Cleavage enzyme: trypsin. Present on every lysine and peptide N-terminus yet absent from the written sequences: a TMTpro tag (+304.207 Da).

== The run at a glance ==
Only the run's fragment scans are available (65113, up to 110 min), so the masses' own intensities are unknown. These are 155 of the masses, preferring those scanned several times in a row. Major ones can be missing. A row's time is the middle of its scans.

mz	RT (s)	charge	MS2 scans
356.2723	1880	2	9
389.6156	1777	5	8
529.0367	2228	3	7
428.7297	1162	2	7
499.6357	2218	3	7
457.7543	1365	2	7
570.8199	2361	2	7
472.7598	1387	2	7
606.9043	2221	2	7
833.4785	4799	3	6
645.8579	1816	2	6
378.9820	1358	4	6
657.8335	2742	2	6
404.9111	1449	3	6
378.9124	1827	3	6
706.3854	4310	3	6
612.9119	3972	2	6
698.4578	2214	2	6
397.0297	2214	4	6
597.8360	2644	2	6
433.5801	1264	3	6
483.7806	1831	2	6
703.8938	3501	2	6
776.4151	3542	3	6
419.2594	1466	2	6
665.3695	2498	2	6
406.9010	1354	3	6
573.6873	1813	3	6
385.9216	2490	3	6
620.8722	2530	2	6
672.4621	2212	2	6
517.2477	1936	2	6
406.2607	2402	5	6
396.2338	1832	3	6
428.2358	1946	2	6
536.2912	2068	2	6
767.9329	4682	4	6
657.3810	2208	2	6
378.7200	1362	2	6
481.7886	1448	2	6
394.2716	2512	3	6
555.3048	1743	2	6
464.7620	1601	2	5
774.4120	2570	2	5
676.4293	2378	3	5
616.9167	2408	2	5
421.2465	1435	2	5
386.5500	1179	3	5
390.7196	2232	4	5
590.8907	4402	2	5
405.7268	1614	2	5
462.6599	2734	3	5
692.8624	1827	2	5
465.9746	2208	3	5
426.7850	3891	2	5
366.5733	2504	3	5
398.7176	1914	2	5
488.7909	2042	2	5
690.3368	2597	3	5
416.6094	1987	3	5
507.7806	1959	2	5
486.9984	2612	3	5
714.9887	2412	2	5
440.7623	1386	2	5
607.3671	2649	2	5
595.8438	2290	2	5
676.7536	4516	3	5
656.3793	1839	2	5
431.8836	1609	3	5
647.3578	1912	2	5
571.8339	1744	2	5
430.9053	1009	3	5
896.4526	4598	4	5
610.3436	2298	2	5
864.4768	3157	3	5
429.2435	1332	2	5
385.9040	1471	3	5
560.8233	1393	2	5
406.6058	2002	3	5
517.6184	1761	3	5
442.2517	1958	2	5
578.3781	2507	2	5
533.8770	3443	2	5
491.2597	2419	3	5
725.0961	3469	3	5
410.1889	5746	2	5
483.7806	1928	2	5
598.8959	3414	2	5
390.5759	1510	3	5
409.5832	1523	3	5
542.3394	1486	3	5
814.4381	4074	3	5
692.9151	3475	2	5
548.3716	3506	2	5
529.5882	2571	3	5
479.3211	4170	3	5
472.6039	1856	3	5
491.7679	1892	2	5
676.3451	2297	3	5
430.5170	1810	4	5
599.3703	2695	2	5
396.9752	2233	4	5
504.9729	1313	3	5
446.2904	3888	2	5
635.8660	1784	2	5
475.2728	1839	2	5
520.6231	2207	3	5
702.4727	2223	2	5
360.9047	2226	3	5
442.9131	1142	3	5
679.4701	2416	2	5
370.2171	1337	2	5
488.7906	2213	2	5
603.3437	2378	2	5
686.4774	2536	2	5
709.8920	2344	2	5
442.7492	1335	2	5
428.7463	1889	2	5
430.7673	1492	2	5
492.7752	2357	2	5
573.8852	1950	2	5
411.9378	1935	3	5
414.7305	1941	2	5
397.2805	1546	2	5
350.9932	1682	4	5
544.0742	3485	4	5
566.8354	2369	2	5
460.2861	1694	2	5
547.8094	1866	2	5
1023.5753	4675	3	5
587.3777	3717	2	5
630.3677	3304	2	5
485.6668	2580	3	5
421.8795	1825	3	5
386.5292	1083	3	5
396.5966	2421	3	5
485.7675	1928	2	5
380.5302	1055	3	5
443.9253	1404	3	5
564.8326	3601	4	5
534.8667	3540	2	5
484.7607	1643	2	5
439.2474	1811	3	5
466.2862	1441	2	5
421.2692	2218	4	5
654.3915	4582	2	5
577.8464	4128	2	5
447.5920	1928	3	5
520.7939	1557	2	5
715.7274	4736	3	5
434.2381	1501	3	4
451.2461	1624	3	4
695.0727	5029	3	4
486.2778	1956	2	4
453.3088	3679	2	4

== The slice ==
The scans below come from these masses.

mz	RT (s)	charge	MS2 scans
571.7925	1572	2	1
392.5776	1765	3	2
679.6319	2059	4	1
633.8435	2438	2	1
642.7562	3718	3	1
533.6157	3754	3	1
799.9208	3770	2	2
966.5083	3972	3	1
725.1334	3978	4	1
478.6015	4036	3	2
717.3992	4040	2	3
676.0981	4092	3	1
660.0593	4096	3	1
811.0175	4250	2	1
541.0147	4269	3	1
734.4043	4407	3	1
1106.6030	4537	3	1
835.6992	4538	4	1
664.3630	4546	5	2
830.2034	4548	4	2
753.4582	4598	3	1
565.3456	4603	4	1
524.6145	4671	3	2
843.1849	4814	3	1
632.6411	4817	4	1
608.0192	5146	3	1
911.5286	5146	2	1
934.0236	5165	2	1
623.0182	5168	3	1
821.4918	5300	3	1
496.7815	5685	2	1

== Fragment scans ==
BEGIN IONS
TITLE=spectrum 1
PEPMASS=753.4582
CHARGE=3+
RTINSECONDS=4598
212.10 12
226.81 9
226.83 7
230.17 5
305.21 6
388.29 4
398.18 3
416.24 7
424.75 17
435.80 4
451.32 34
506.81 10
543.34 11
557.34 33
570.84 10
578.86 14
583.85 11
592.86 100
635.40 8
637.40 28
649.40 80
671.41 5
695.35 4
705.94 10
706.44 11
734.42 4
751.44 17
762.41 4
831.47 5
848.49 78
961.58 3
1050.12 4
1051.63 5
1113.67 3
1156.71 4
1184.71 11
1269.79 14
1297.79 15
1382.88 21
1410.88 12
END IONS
What it could be:
1. RVQPINTALIPNWK - 0.99
Annotated peaks:
451.32 → y1
637.40 → y2
751.44 → y3
848.49 → y4
424.75 → y4 2+
961.58 → y5
506.81 → b6 2+
1113.67 → b7
557.34 → b7 2+
1184.71 → b8
592.86 → b8 2+
1297.79 → b9
649.40 → b9 2+
1410.88 → b10
705.94 → b10 2+
734.42 → y3-NH3
831.47 → y4-NH3
416.24 → y4-NH3 2+
671.41 → b3-NH3
583.85 → b8-H2O 2+
1156.71 → a8
1269.79 → a9
1382.88 → a10
212.10 → internal PN
398.18 → internal PNW
305.21 → intact tag
706.44 → b10 2+ isotope

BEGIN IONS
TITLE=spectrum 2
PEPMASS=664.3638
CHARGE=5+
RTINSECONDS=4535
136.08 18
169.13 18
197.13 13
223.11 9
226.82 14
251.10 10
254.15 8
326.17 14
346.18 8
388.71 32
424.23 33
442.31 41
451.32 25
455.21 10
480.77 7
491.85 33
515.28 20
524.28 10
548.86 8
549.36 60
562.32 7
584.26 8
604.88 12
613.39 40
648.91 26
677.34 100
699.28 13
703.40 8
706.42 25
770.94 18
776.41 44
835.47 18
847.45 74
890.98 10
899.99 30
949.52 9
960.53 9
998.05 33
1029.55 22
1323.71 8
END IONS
What it could be:
1. EGADVAISYLPVEEEDAQDVKK - 0.99
Annotated peaks:
451.32 → y1
442.31 → y2 2+
491.85 → y3 2+
549.36 → y4 2+
613.39 → y5 2+
648.91 → y6 2+
706.42 → y7 2+
770.94 → y8 2+
835.47 → y9 2+
899.99 → y10 2+
949.52 → y11 2+
998.05 → y12 2+
703.40 → y13 3+
562.32 → b3
677.34 → b4
776.41 → b5
847.45 → b6
960.53 → b7
1323.71 → b10
604.88 → y5-NH3 2+
890.98 → y10-H2O 2+
1029.55 → b8-H2O
169.13 → internal PV-CO
197.13 → internal PV
223.11 → internal SY-CO
251.10 → internal SY
326.17 → internal PVE
455.21 → internal PVEE
584.26 → internal PVEEE
699.28 → internal PVEEED
136.08 → Y immonium

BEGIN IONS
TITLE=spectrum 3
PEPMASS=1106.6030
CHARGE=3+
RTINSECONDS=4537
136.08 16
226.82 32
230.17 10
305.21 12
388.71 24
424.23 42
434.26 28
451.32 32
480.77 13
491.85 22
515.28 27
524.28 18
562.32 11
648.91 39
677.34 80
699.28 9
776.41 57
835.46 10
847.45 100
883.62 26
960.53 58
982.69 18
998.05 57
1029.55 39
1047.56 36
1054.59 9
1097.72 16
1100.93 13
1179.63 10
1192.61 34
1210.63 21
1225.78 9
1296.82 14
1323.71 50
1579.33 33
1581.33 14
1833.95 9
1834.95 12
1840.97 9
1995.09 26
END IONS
Same neutral mass as scan 2, in a different charge state and at about the same time. Recurring here: that scan's b6, b7, b10, y1, y3 2+, y6 2+, y9 2+ and y12 2+.
What it could be:
1. EGADVAISYLPVEEEDAQDVKK - 0.99
Annotated peaks:
451.32 → y1
883.62 → y2
982.69 → y3
491.85 → y3 2+
1097.72 → y4
1225.78 → y5
1296.82 → y6
648.91 → y6 2+
835.46 → y9 2+
1995.09 → y12
998.05 → y12 2+
1054.59 → y13 2+
1179.63 → y15 2+
434.26 → b1
562.32 → b3
677.34 → b4
776.41 → b5
847.45 → b6
960.53 → b7
1047.56 → b8
1210.63 → b9
1323.71 → b10
1029.55 → b8-H2O
1192.61 → b9-H2O
1100.93 → precursor-NH3 3+
699.28 → internal PVEEED
136.08 → Y immonium
305.21 → intact tag

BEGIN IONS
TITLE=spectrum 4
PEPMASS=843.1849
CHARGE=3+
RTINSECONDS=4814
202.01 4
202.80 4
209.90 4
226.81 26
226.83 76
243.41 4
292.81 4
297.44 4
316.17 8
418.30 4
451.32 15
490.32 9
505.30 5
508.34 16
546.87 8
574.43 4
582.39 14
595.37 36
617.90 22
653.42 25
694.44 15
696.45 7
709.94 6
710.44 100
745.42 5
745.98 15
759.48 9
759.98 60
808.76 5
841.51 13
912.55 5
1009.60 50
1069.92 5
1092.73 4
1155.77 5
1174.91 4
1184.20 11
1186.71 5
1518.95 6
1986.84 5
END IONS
What it could be:
1. EIKIAAANVPAFVSGK - 0.98
Annotated peaks:
451.32 → y1
508.34 → y2
595.37 → y3
694.44 → y4
841.51 → y5
912.55 → y6
1009.60 → y7
505.30 → y7 2+
490.32 → b3 2+
1092.73 → b4
546.87 → b4 2+
582.39 → b5 2+
617.90 → b6 2+
653.42 → b7 2+
710.44 → b8 2+
1518.95 → b9
759.98 → b9 2+
316.17 → internal PAF

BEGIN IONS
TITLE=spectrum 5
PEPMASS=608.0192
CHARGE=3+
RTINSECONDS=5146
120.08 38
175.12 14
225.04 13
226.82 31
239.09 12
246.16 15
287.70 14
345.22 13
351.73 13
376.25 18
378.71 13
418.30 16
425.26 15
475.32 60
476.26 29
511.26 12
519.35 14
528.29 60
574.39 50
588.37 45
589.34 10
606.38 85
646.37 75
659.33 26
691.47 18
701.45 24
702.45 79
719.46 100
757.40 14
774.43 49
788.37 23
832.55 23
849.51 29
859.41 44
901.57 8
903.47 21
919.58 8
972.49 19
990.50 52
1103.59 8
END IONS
What it could be:
1. LTSLLSEQGIMVAR - 0.99
Annotated peaks:
175.12 → y1
246.16 → y2
345.22 → y3
476.26 → y4
589.34 → y5
646.37 → y6
774.43 → y7
903.47 → y8
990.50 → y9
1103.59 → y10
418.30 → b1
519.35 → b2
606.38 → b3
719.46 → b4
832.55 → b5
919.58 → b6
757.40 → y7-NH3
972.49 → y9-H2O
588.37 → b3-H2O
701.45 → b4-H2O
901.57 → b6-H2O
691.47 → a4
Apparently also in the isolation window: AVVQFLAEMPGQAR, 3+, precursor 607.67. Ions: b2 475.32, y5 528.29, b3 574.39, y6 659.33, b4 702.45, y7 788.37, b5 849.51, y8 859.41

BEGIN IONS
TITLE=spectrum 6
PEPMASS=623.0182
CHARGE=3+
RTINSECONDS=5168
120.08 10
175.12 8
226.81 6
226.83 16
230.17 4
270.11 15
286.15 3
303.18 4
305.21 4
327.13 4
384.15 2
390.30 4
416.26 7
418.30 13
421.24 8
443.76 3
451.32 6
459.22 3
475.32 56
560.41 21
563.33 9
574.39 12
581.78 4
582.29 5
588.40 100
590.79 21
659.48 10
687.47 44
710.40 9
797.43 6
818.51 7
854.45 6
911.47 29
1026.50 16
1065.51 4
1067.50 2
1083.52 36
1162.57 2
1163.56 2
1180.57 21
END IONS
What it could be:
1. LGLVPGDGGSFFLQR - 0.99
Annotated peaks:
175.12 → y1
303.18 → y2
416.26 → y3
563.33 → y4
710.40 → y5
797.43 → y6
854.45 → y7
911.47 → y8
1026.50 → y9
1083.52 → y10
1180.57 → y11
590.79 → y11 2+
418.30 → b1
475.32 → b2
588.40 → b3
687.47 → b4
286.15 → y2-NH3
1065.51 → y10-H2O
1162.57 → y11-H2O
1163.56 → y11-NH3
581.78 → y11-H2O 2+
390.30 → a1
560.41 → a3
659.48 → a4
270.11 → internal PGD
327.13 → internal PGDG
384.15 → internal PGDGG
120.08 → F immonium
305.21 → intact tag
582.29 → y11-H2O 2+ isotope

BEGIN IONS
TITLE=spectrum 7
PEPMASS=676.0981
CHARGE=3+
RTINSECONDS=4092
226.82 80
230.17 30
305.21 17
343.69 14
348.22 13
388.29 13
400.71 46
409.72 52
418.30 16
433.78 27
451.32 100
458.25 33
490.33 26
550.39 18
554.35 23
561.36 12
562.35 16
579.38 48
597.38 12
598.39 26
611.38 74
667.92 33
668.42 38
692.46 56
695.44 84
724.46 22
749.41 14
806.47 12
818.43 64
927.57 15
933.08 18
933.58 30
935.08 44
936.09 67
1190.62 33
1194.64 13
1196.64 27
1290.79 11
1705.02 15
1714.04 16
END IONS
What it could be:
1. KELQNILQK - 0.99
Annotated peaks:
451.32 → y1
579.38 → y2
692.46 → y3
433.78 → b2 2+
490.33 → b3 2+
554.35 → b4 2+
611.38 → b5 2+
667.92 → b6 2+
724.46 → b7 2+
561.36 → y2-H2O
562.35 → y2-NH3
305.21 → intact tag
668.42 → b6 2+ isotope

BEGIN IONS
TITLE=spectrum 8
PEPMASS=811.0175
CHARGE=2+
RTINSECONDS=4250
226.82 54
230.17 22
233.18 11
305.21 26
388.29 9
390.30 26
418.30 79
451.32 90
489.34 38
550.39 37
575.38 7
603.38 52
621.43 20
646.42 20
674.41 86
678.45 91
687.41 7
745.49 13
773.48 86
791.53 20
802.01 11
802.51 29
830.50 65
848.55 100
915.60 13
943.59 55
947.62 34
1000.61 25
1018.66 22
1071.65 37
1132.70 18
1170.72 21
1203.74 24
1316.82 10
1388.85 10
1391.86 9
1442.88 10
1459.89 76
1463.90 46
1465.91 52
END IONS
What it could be:
1. LANAVGIGAVK - 0.99
Annotated peaks:
451.32 → y1
550.39 → y2
621.43 → y3
678.45 → y4
791.53 → y5
848.55 → y6
947.62 → y7
1018.66 → y8
1132.70 → y9
1203.74 → y10
418.30 → b1
489.34 → b2
603.38 → b3
674.41 → b4
773.48 → b5
830.50 → b6
943.59 → b7
1000.61 → b8
1071.65 → b9
1170.72 → b10
390.30 → a1
575.38 → a3
646.42 → a4
745.49 → a5
915.60 → a7
802.01 → precursor-H2O 2+
802.51 → precursor-NH3 2+
305.21 → intact tag

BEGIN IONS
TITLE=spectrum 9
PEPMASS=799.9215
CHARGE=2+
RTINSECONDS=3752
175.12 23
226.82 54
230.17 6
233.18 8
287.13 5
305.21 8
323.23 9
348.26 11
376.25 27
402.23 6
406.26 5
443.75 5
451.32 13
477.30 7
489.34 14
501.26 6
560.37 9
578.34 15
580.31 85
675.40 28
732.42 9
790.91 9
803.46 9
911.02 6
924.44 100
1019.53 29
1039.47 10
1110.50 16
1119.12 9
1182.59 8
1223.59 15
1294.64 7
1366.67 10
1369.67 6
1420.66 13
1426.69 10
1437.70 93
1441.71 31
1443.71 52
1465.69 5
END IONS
What it could be:
1. ALADGATDYLER - 0.99
Annotated peaks:
175.12 → y1
580.31 → y4
924.44 → y8
1039.47 → y9
1110.50 → y10
1223.59 → y11
376.25 → b1
489.34 → b2
560.37 → b3
675.40 → b4
732.42 → b5
803.46 → b6
1019.53 → b8
1182.59 → b9
287.13 → y2-NH3
348.26 → a1
790.91 → precursor-H2O 2+
305.21 → intact tag

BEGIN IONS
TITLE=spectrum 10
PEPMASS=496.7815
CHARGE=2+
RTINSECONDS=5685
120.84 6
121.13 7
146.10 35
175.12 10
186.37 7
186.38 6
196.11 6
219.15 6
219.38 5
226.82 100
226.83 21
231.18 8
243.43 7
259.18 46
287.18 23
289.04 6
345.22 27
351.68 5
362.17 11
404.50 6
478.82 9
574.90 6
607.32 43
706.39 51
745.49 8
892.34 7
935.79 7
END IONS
What it could be: not identified

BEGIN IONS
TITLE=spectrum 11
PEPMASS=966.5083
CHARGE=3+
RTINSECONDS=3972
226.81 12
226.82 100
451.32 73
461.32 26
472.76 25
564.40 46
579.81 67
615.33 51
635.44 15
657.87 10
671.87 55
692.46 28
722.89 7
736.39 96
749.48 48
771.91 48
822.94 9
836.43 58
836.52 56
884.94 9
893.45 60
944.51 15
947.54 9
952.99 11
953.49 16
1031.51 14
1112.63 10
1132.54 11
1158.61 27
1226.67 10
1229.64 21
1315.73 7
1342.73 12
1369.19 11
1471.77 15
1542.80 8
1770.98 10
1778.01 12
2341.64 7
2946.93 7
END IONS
What it could be:
1. RPPSSDVDAIEAENFESGGALK - 0.99
Annotated peaks:
451.32 → y1
564.40 → y2
635.44 → y3
692.46 → y4
749.48 → y5
836.52 → y6
1112.63 → y8
1226.67 → y9
461.32 → b1
944.51 → b6
472.76 → b6 2+
1158.61 → b8
579.81 → b8 2+
1229.64 → b9
615.33 → b9 2+
1342.73 → b10
671.87 → b10 2+
1471.77 → b11
736.39 → b11 2+
1542.80 → b12
771.91 → b12 2+
836.43 → b13 2+
893.45 → b14 2+
1031.51 → b16 2+
947.54 → y7-H2O
884.94 → b14-NH3 2+

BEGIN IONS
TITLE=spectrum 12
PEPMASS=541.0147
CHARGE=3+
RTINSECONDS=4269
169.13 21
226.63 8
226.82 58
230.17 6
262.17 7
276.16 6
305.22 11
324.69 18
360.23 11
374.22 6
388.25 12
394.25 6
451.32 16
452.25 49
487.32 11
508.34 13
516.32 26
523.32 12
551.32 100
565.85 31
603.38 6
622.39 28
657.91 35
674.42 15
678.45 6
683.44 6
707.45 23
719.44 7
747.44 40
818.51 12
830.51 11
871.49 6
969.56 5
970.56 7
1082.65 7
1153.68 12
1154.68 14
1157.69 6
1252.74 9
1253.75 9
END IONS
The same neutral mass as scan 8, at another charge and at about the same time. The peaks in common include scan 8's b3, b4, b6, y1 and y4.
What it could be:
1. LANAVGIGAVK - 0.90
Annotated peaks:
451.32 → y1
678.45 → y4
603.38 → b3
674.42 → b4
830.51 → b6
1153.68 → b10-NH3
305.22 → intact tag
1154.68 → b10-NH3 isotope

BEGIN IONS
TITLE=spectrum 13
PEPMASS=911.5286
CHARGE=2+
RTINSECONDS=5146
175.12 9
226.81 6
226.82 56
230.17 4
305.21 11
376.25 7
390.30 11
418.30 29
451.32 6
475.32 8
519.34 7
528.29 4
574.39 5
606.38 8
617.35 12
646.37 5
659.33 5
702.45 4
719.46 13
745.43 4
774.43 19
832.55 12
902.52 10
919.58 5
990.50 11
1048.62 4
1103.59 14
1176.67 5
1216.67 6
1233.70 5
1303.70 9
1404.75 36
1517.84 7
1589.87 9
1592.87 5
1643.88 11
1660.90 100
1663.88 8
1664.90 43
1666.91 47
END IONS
Same neutral mass as scan 5, at another charge and at about the same time. Recurring here: that scan's b4, b5, b6, y1, y6, y7, y9 and y10.
What it could be:
1. LTSLLSEQGIMVAR - 0.99
Annotated peaks:
175.12 → y1
646.37 → y6
774.43 → y7
990.50 → y9
1103.59 → y10
1216.67 → y11
1303.70 → y12
1404.75 → y13
418.30 → b1
519.34 → b2
606.38 → b3
719.46 → b4
832.55 → b5
919.58 → b6
1048.62 → b7
1176.67 → b8
1233.70 → b9
390.30 → a1
902.52 → precursor-H2O 2+
305.21 → intact tag
Apparently also in the isolation window: AVVQFLAEMPGQAR, 2+, precursor 911.00. Ions: b2 475.32, y5 528.29, b3 574.39, y6 659.33, b4 702.45

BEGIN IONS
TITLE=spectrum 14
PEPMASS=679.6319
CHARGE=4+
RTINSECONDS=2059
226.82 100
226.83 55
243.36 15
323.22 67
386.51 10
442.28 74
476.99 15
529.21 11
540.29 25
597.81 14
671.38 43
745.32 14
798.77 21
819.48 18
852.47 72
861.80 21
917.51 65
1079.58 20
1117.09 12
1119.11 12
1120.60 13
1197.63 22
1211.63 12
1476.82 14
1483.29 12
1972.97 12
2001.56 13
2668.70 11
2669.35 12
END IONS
What it could be: unassigned

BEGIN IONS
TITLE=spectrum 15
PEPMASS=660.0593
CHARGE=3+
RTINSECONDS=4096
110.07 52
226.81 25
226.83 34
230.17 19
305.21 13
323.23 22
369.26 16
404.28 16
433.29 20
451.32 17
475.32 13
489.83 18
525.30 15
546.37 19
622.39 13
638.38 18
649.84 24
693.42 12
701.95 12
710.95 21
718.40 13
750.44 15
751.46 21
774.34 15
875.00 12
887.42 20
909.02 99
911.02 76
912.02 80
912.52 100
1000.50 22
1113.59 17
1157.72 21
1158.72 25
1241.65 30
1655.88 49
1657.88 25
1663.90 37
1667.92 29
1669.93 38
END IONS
What it could be:
1. KQIEGMTMK - 0.55
Annotated peaks:
451.32 → y1
1000.50 → y6
1113.59 → y7
1241.65 → y8
369.26 → b1 2+
433.29 → b2 2+
489.83 → b3 2+
305.21 → intact tag

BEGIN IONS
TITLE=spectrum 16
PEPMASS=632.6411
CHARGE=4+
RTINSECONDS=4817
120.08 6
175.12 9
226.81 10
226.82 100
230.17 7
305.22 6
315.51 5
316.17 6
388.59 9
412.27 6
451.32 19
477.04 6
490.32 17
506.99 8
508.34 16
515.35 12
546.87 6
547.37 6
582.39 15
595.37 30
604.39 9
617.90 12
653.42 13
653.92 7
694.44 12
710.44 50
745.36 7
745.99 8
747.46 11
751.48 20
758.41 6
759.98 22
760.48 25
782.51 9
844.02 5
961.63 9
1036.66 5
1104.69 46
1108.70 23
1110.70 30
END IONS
Same neutral mass as scan 4, in a different charge state and at about the same time. Shared peaks include scan 4's b6 2+, b7 2+, b8 2+, b9 2+, y1, y2, y3 and y4.
What it could be:
1. EIKIAAANVPAFVSGK - 0.99
Annotated peaks:
451.32 → y1
508.34 → y2
595.37 → y3
694.44 → y4
490.32 → b3 2+
546.87 → b4 2+
582.39 → b5 2+
617.90 → b6 2+
653.42 → b7 2+
710.44 → b8 2+
759.98 → b9 2+
844.02 → b11 2+
961.63 → b3-H2O
316.17 → internal PAF
120.08 → F immonium
305.22 → intact tag
547.37 → b4 2+ isotope
760.48 → b9 2+ isotope

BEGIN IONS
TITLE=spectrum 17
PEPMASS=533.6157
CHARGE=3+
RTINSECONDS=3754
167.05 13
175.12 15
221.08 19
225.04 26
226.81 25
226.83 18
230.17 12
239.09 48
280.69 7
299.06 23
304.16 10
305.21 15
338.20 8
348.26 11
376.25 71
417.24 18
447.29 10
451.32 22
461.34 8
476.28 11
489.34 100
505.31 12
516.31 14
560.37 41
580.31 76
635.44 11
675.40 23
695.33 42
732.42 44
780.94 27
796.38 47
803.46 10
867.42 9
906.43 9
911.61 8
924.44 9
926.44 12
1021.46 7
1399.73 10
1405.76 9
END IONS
The same neutral mass as scan 9, at another charge and at about the same time. Shared peaks include that scan's b2, b3, b4, b5, b6, y1, y4 and y8.
What it could be:
1. ALADGATDYLER - 0.99
Annotated peaks:
175.12 → y1
304.16 → y2
417.24 → y3
580.31 → y4
695.33 → y5
796.38 → y6
867.42 → y7
924.44 → y8
376.25 → b1
489.34 → b2
560.37 → b3
675.40 → b4
732.42 → b5
803.46 → b6
906.43 → y8-H2O
1021.46 → y9-H2O
348.26 → a1
461.34 → a2
305.21 → intact tag

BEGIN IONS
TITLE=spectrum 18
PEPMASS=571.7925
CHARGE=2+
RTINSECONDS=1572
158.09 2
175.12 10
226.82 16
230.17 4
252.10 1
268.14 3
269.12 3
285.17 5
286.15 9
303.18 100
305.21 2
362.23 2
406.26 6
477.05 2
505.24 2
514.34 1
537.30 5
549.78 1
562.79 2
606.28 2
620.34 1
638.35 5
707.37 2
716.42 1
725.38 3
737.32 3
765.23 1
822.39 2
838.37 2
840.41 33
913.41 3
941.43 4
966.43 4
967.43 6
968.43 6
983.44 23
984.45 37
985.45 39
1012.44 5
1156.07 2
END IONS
What it could be:
1. TMTSDQR - 0.99
Annotated peaks:
175.12 → y1
303.18 → y2
505.24 → y4
606.28 → y5
737.32 → y6
406.26 → b1
537.30 → b2
638.35 → b3
725.38 → b4
840.41 → b5
158.09 → y1-NH3
285.17 → y2-H2O
286.15 → y2-NH3
620.34 → b3-H2O
707.37 → b4-H2O
822.39 → b5-H2O
562.79 → precursor-H2O 2+
305.21 → intact tag

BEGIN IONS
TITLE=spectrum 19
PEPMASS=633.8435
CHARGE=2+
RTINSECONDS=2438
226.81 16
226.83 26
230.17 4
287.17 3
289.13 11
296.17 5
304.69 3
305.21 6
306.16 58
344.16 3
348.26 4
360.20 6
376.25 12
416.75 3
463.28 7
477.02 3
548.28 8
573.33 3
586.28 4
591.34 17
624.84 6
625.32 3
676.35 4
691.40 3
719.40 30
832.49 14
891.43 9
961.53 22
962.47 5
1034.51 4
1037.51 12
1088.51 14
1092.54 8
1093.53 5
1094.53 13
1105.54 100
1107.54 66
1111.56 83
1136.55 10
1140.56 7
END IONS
What it could be:
1. ASQQLEMR - 0.99
Annotated peaks:
306.16 → y2
548.28 → y4
676.35 → y5
891.43 → y7
376.25 → b1
463.28 → b2
591.34 → b3
719.40 → b4
832.49 → b5
961.53 → b6
289.13 → y2-NH3
573.33 → b3-H2O
348.26 → a1
691.40 → a4
624.84 → precursor-H2O 2+
625.32 → precursor-NH3 2+
344.16 → internal SQQ
305.21 → intact tag

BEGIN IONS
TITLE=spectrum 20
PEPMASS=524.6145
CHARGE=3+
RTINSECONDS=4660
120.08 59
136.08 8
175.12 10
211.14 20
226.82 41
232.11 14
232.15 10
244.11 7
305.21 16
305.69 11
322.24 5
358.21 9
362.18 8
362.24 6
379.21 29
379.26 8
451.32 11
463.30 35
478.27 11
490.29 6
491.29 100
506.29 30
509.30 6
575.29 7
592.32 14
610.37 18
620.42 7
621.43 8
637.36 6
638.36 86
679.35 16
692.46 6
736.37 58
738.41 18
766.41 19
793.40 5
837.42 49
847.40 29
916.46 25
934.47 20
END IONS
What it could be:
1. WFPTGSNVGFR - 0.99
Annotated peaks:
175.12 → y1
379.21 → y3
478.27 → y4
592.32 → y5
679.35 → y6
736.37 → y7
837.42 → y8
934.47 → y9
491.29 → b1
638.36 → b2
362.18 → y3-NH3
575.29 → y5-NH3
916.46 → y9-H2O
463.30 → a1
610.37 → a2
120.08 → F immonium
305.21 → intact tag

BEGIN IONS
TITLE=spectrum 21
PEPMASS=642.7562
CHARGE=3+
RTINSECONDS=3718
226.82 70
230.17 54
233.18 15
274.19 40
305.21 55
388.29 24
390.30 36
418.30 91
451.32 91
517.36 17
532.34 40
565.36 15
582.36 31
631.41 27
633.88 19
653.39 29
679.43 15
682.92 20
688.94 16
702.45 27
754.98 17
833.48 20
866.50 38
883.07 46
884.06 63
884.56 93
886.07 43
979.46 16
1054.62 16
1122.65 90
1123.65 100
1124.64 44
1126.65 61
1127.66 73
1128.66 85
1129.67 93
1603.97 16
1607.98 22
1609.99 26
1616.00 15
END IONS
What it could be:
1. IVAAGKVEVK - 0.99
Annotated peaks:
451.32 → y1
679.43 → y3
754.98 → y9 2+
418.30 → b1
517.36 → b2
688.94 → b8 2+
390.30 → a1
305.21 → intact tag

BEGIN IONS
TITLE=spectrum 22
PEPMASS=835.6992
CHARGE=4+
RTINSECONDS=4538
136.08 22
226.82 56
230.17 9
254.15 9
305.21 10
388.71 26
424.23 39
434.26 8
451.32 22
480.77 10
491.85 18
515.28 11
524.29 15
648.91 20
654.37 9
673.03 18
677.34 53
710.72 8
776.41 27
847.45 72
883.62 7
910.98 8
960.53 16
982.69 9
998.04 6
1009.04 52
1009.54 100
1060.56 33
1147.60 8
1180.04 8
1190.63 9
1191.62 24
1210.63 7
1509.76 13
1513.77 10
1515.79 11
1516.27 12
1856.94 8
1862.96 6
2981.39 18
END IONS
Compared with scan 3, the neutral mass is about 21.98 Da heavier. The peaks in common include that scan's b6, b7, b9, y1, y2, y3, y3 2+ and y6 2+. Shifted by that mass, divided by the ion's charge: scan 3's y12 2+ to 1009.04, y15 2+ to 1190.63.
What it could be:
1. EGADVAISYLPVEEEDAQDVKK plus a sodium ion in place of a proton (+21.982 Da), site not determined - 0.90
Annotated peaks:
451.32 → y1
883.62 → y2
982.69 → y3
491.85 → y3 2+
648.91 → y6 2+
910.98 → y10 2+
1009.04 → y12 2+
673.03 → y12 3+
710.72 → y13 3+
1190.63 → y15 2+
434.26 → b1
677.34 → b4
776.41 → b5
847.45 → b6
960.53 → b7
1210.63 → b9
136.08 → Y immonium
305.21 → intact tag
1009.54 → y12 2+ isotope

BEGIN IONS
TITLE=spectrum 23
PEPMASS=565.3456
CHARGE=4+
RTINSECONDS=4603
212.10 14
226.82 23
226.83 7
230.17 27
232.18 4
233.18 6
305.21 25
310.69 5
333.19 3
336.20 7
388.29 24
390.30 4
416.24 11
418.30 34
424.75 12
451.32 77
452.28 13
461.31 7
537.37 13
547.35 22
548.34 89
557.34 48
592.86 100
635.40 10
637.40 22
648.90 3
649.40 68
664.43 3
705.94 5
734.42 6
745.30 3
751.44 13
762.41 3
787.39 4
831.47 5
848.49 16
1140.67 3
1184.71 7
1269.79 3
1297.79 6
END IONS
The same neutral mass as scan 1, at another charge and at about the same time. Recurring here: scan 1's b9, b9 2+, b10 2+, y1, y2, y3, y4 and y4 2+.
What it could be:
1. RVQPINTALIPNWK - 0.99
Annotated peaks:
451.32 → y1
637.40 → y2
751.44 → y3
848.49 → y4
424.75 → y4 2+
557.34 → b7 2+
1184.71 → b8
592.86 → b8 2+
1297.79 → b9
649.40 → b9 2+
705.94 → b10 2+
310.69 → y2-NH3 2+
734.42 → y3-NH3
831.47 → y4-NH3
416.24 → y4-NH3 2+
548.34 → b7-H2O 2+
1269.79 → a9
212.10 → internal PN
305.21 → intact tag

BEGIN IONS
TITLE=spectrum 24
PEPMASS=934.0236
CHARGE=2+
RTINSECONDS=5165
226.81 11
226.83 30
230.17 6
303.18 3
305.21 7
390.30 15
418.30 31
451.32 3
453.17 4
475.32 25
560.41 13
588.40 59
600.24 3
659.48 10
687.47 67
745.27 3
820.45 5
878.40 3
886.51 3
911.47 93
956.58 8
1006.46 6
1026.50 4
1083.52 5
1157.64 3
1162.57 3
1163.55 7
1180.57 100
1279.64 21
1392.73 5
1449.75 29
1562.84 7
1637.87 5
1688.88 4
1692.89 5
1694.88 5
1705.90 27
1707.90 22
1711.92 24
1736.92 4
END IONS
The same neutral mass as scan 6, at another charge and at about the same time. The peaks in common include scan 6's b2, b3, b4, y2, y8, y9, y10 and y11.
What it could be:
1. LGLVPGDGGSFFLQR - 0.99
Annotated peaks:
303.18 → y2
911.47 → y8
1026.50 → y9
1083.52 → y10
1180.57 → y11
1279.64 → y12
1392.73 → y13
1449.75 → y14
418.30 → b1
475.32 → b2
588.40 → b3
687.47 → b4
956.58 → b7
1157.64 → b10
1162.57 → y11-H2O
1163.55 → y11-NH3
390.30 → a1
560.41 → a3
659.48 → a4
305.21 → intact tag

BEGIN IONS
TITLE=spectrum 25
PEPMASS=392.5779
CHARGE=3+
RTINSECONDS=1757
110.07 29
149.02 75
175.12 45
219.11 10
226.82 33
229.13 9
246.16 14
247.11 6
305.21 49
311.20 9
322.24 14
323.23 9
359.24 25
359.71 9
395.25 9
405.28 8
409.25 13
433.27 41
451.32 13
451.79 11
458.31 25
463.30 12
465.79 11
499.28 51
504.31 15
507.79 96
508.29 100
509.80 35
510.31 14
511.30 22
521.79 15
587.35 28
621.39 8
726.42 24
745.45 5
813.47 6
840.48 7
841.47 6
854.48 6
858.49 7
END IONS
What it could be:
1. QREVLAR - 0.99
Annotated peaks:
175.12 → y1
246.16 → y2
359.24 → y3
458.31 → y4
587.35 → y5
433.27 → b1
359.71 → b3 2+
409.25 → b4 2+
465.79 → b5 2+
229.13 → y2-NH3
726.42 → y6-NH3
405.28 → a1
305.21 → intact tag

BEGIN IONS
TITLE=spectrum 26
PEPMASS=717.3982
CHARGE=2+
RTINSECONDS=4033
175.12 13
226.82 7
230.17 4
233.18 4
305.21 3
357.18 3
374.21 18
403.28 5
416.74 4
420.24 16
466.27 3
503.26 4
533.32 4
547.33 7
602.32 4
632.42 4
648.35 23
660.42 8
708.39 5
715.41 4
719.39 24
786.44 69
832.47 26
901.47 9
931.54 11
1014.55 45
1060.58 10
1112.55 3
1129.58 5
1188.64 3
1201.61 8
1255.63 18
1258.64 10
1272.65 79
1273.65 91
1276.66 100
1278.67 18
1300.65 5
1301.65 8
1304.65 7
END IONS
What it could be:
1. DIDALVEQAR - 0.99
Annotated peaks:
175.12 → y1
374.21 → y3
503.26 → y4
602.32 → y5
715.41 → y6
786.44 → y7
901.47 → y8
1014.55 → y9
420.24 → b1
533.32 → b2
648.35 → b3
719.39 → b4
832.47 → b5
931.54 → b6
1060.58 → b7
1188.64 → b8
357.18 → y3-NH3
708.39 → precursor-H2O 2+
305.21 → intact tag

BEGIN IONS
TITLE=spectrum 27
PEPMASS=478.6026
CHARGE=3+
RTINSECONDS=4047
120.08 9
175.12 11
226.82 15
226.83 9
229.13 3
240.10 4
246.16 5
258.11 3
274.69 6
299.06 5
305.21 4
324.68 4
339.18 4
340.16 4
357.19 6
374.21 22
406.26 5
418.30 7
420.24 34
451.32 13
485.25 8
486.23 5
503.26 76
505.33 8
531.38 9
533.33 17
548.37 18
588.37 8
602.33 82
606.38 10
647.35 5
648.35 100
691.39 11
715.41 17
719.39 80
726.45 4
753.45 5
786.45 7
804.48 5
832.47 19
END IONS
The same neutral mass as scan 26, at another charge and at about the same time. Recurring here: that scan's b4, b5, y1, y3, y4, y5, y6 and y7.
What it could be:
1. DIDALVEQAR - 0.99
Annotated peaks:
175.12 → y1
246.16 → y2
374.21 → y3
503.26 → y4
602.33 → y5
715.41 → y6
786.45 → y7
420.24 → b1
533.33 → b2
648.35 → b3
719.39 → b4
832.47 → b5
229.13 → y2-NH3
357.19 → y3-NH3
485.25 → y4-H2O
486.23 → y4-NH3
505.33 → a2
691.39 → a4
804.48 → a5
240.10 → internal EQ-H2O
258.11 → internal EQ
305.21 → intact tag

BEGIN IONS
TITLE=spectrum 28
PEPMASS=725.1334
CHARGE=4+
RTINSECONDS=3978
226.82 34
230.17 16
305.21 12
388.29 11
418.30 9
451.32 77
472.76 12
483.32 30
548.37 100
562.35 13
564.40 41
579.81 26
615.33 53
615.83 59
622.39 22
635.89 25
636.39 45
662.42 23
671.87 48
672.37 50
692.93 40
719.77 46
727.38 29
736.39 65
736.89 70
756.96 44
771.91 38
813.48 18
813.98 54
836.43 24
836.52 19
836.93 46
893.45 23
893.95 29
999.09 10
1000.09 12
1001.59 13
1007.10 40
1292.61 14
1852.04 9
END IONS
The same neutral mass as scan 11, in a different charge state and at about the same time. Recurring here: scan 11's b10 2+, b11 2+, b12 2+, b13 2+, b14 2+, y1, y2 and y6.
What it could be:
1. RPPSSDVDAIEAENFESGGALK - 0.99
Annotated peaks:
451.32 → y1
564.40 → y2
836.52 → y6
472.76 → b6 2+
579.81 → b8 2+
615.33 → b9 2+
671.87 → b10 2+
736.39 → b11 2+
771.91 → b12 2+
836.43 → b13 2+
893.45 → b14 2+
727.38 → b11-H2O 2+
305.21 → intact tag
615.83 → b9 2+ isotope
672.37 → b10 2+ isotope
736.89 → b11 2+ isotope
836.93 → b13 2+ isotope
893.95 → b14 2+ isotope

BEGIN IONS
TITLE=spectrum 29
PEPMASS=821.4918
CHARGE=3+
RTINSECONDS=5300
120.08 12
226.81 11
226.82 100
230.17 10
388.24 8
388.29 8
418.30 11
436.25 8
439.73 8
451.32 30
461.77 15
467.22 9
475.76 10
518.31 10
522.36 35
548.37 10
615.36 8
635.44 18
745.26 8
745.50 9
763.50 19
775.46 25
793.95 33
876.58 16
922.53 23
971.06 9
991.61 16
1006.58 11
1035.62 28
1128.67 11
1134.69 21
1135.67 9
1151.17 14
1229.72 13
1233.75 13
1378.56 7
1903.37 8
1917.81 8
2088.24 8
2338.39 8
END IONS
What it could be:
1. LQGTAFLVVTHDLQLAK - 0.99
Annotated peaks:
451.32 → y1
522.36 → y2
635.44 → y3
763.50 → y4
876.58 → y5
991.61 → y6
1128.67 → y7
1229.72 → y8
418.30 → b1
775.46 → b5
922.53 → b6
1035.62 → b7
1134.69 → b8
1233.75 → b9
793.95 → b12 2+
971.06 → b15 2+
1006.58 → b16 2+
467.22 → internal THDL
120.08 → F immonium

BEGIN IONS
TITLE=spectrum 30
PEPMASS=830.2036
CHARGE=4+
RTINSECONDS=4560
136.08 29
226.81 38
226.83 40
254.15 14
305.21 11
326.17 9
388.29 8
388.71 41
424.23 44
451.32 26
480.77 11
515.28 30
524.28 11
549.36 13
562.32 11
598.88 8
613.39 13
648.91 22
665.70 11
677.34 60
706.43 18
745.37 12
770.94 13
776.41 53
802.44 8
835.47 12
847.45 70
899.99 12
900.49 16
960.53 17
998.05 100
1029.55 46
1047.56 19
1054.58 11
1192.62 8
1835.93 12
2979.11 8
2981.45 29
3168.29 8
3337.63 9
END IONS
The same neutral mass as scan 3, in a different charge state and at about the same time. The peaks in common include scan 3's b6, b7, b8, y1, y6 2+, y9 2+, y12 2+ and y13 2+.
What it could be:
1. EGADVAISYLPVEEEDAQDVKK - 0.99
Annotated peaks:
451.32 → y1
549.36 → y4 2+
613.39 → y5 2+
648.91 → y6 2+
706.43 → y7 2+
770.94 → y8 2+
835.47 → y9 2+
899.99 → y10 2+
998.05 → y12 2+
665.70 → y12 3+
1054.58 → y13 2+
562.32 → b3
677.34 → b4
776.41 → b5
847.45 → b6
960.53 → b7
1047.56 → b8
1029.55 → b8-H2O
1192.62 → b9-H2O
326.17 → internal PVE
136.08 → Y immonium
305.21 → intact tag
900.49 → y10 2+ isotope

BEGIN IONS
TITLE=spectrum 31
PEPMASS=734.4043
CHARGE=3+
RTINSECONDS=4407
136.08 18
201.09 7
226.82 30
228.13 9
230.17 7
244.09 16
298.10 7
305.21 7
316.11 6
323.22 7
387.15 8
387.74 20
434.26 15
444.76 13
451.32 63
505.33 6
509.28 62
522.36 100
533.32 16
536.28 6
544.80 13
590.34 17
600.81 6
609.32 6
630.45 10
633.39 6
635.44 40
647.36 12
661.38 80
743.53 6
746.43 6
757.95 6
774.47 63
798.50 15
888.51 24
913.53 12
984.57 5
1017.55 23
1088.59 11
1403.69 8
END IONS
What it could be:
1. EVGALNEAEADYLAK - 0.99
Annotated peaks:
451.32 → y1
522.36 → y2
635.44 → y3
798.50 → y4
913.53 → y5
984.57 → y6
434.26 → b1
533.32 → b2
590.34 → b3
661.38 → b4
774.47 → b5
888.51 → b6
1017.55 → b7
1088.59 → b8
1403.69 → b11
505.33 → a2
633.39 → a4
201.09 → internal EA
228.13 → internal LN
244.09 → internal NE
298.10 → internal EAD-H2O
316.11 → internal EAD
387.15 → internal AEAD
136.08 → Y immonium
305.21 → intact tag

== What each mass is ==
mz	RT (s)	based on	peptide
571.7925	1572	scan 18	TMTSDQR
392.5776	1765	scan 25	QREVLAR
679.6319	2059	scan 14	unknown
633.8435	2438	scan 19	ASQQLEMR
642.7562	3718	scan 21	IVAAGKVEVK
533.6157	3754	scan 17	ALADGATDYLER
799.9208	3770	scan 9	ALADGATDYLER
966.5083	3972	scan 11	RPPSSDVDAIEAENFESGGALK
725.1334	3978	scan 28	RPPSSDVDAIEAENFESGGALK
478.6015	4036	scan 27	DIDALVEQAR
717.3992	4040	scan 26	DIDALVEQAR
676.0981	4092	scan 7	KELQNILQK
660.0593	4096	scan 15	KQIEGMTMK (uncertain)
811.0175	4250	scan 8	LANAVGIGAVK
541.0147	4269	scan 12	LANAVGIGAVK
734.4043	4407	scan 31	EVGALNEAEADYLAK
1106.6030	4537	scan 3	EGADVAISYLPVEEEDAQDVKK
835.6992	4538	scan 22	EGADVAISYLPVEEEDAQDVKK + a sodium ion in place of a proton (+21.982 Da) (site open)
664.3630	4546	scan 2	EGADVAISYLPVEEEDAQDVKK
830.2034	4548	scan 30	EGADVAISYLPVEEEDAQDVKK
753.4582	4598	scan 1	RVQPINTALIPNWK
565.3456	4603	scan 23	RVQPINTALIPNWK
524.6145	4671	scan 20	WFPTGSNVGFR
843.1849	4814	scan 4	EIKIAAANVPAFVSGK
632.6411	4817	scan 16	EIKIAAANVPAFVSGK
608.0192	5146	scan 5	LTSLLSEQGIMVAR
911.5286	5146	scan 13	LTSLLSEQGIMVAR
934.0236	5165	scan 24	LGLVPGDGGSFFLQR
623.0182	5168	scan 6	LGLVPGDGGSFFLQR
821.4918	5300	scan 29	LQGTAFLVVTHDLQLAK
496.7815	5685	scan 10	unknown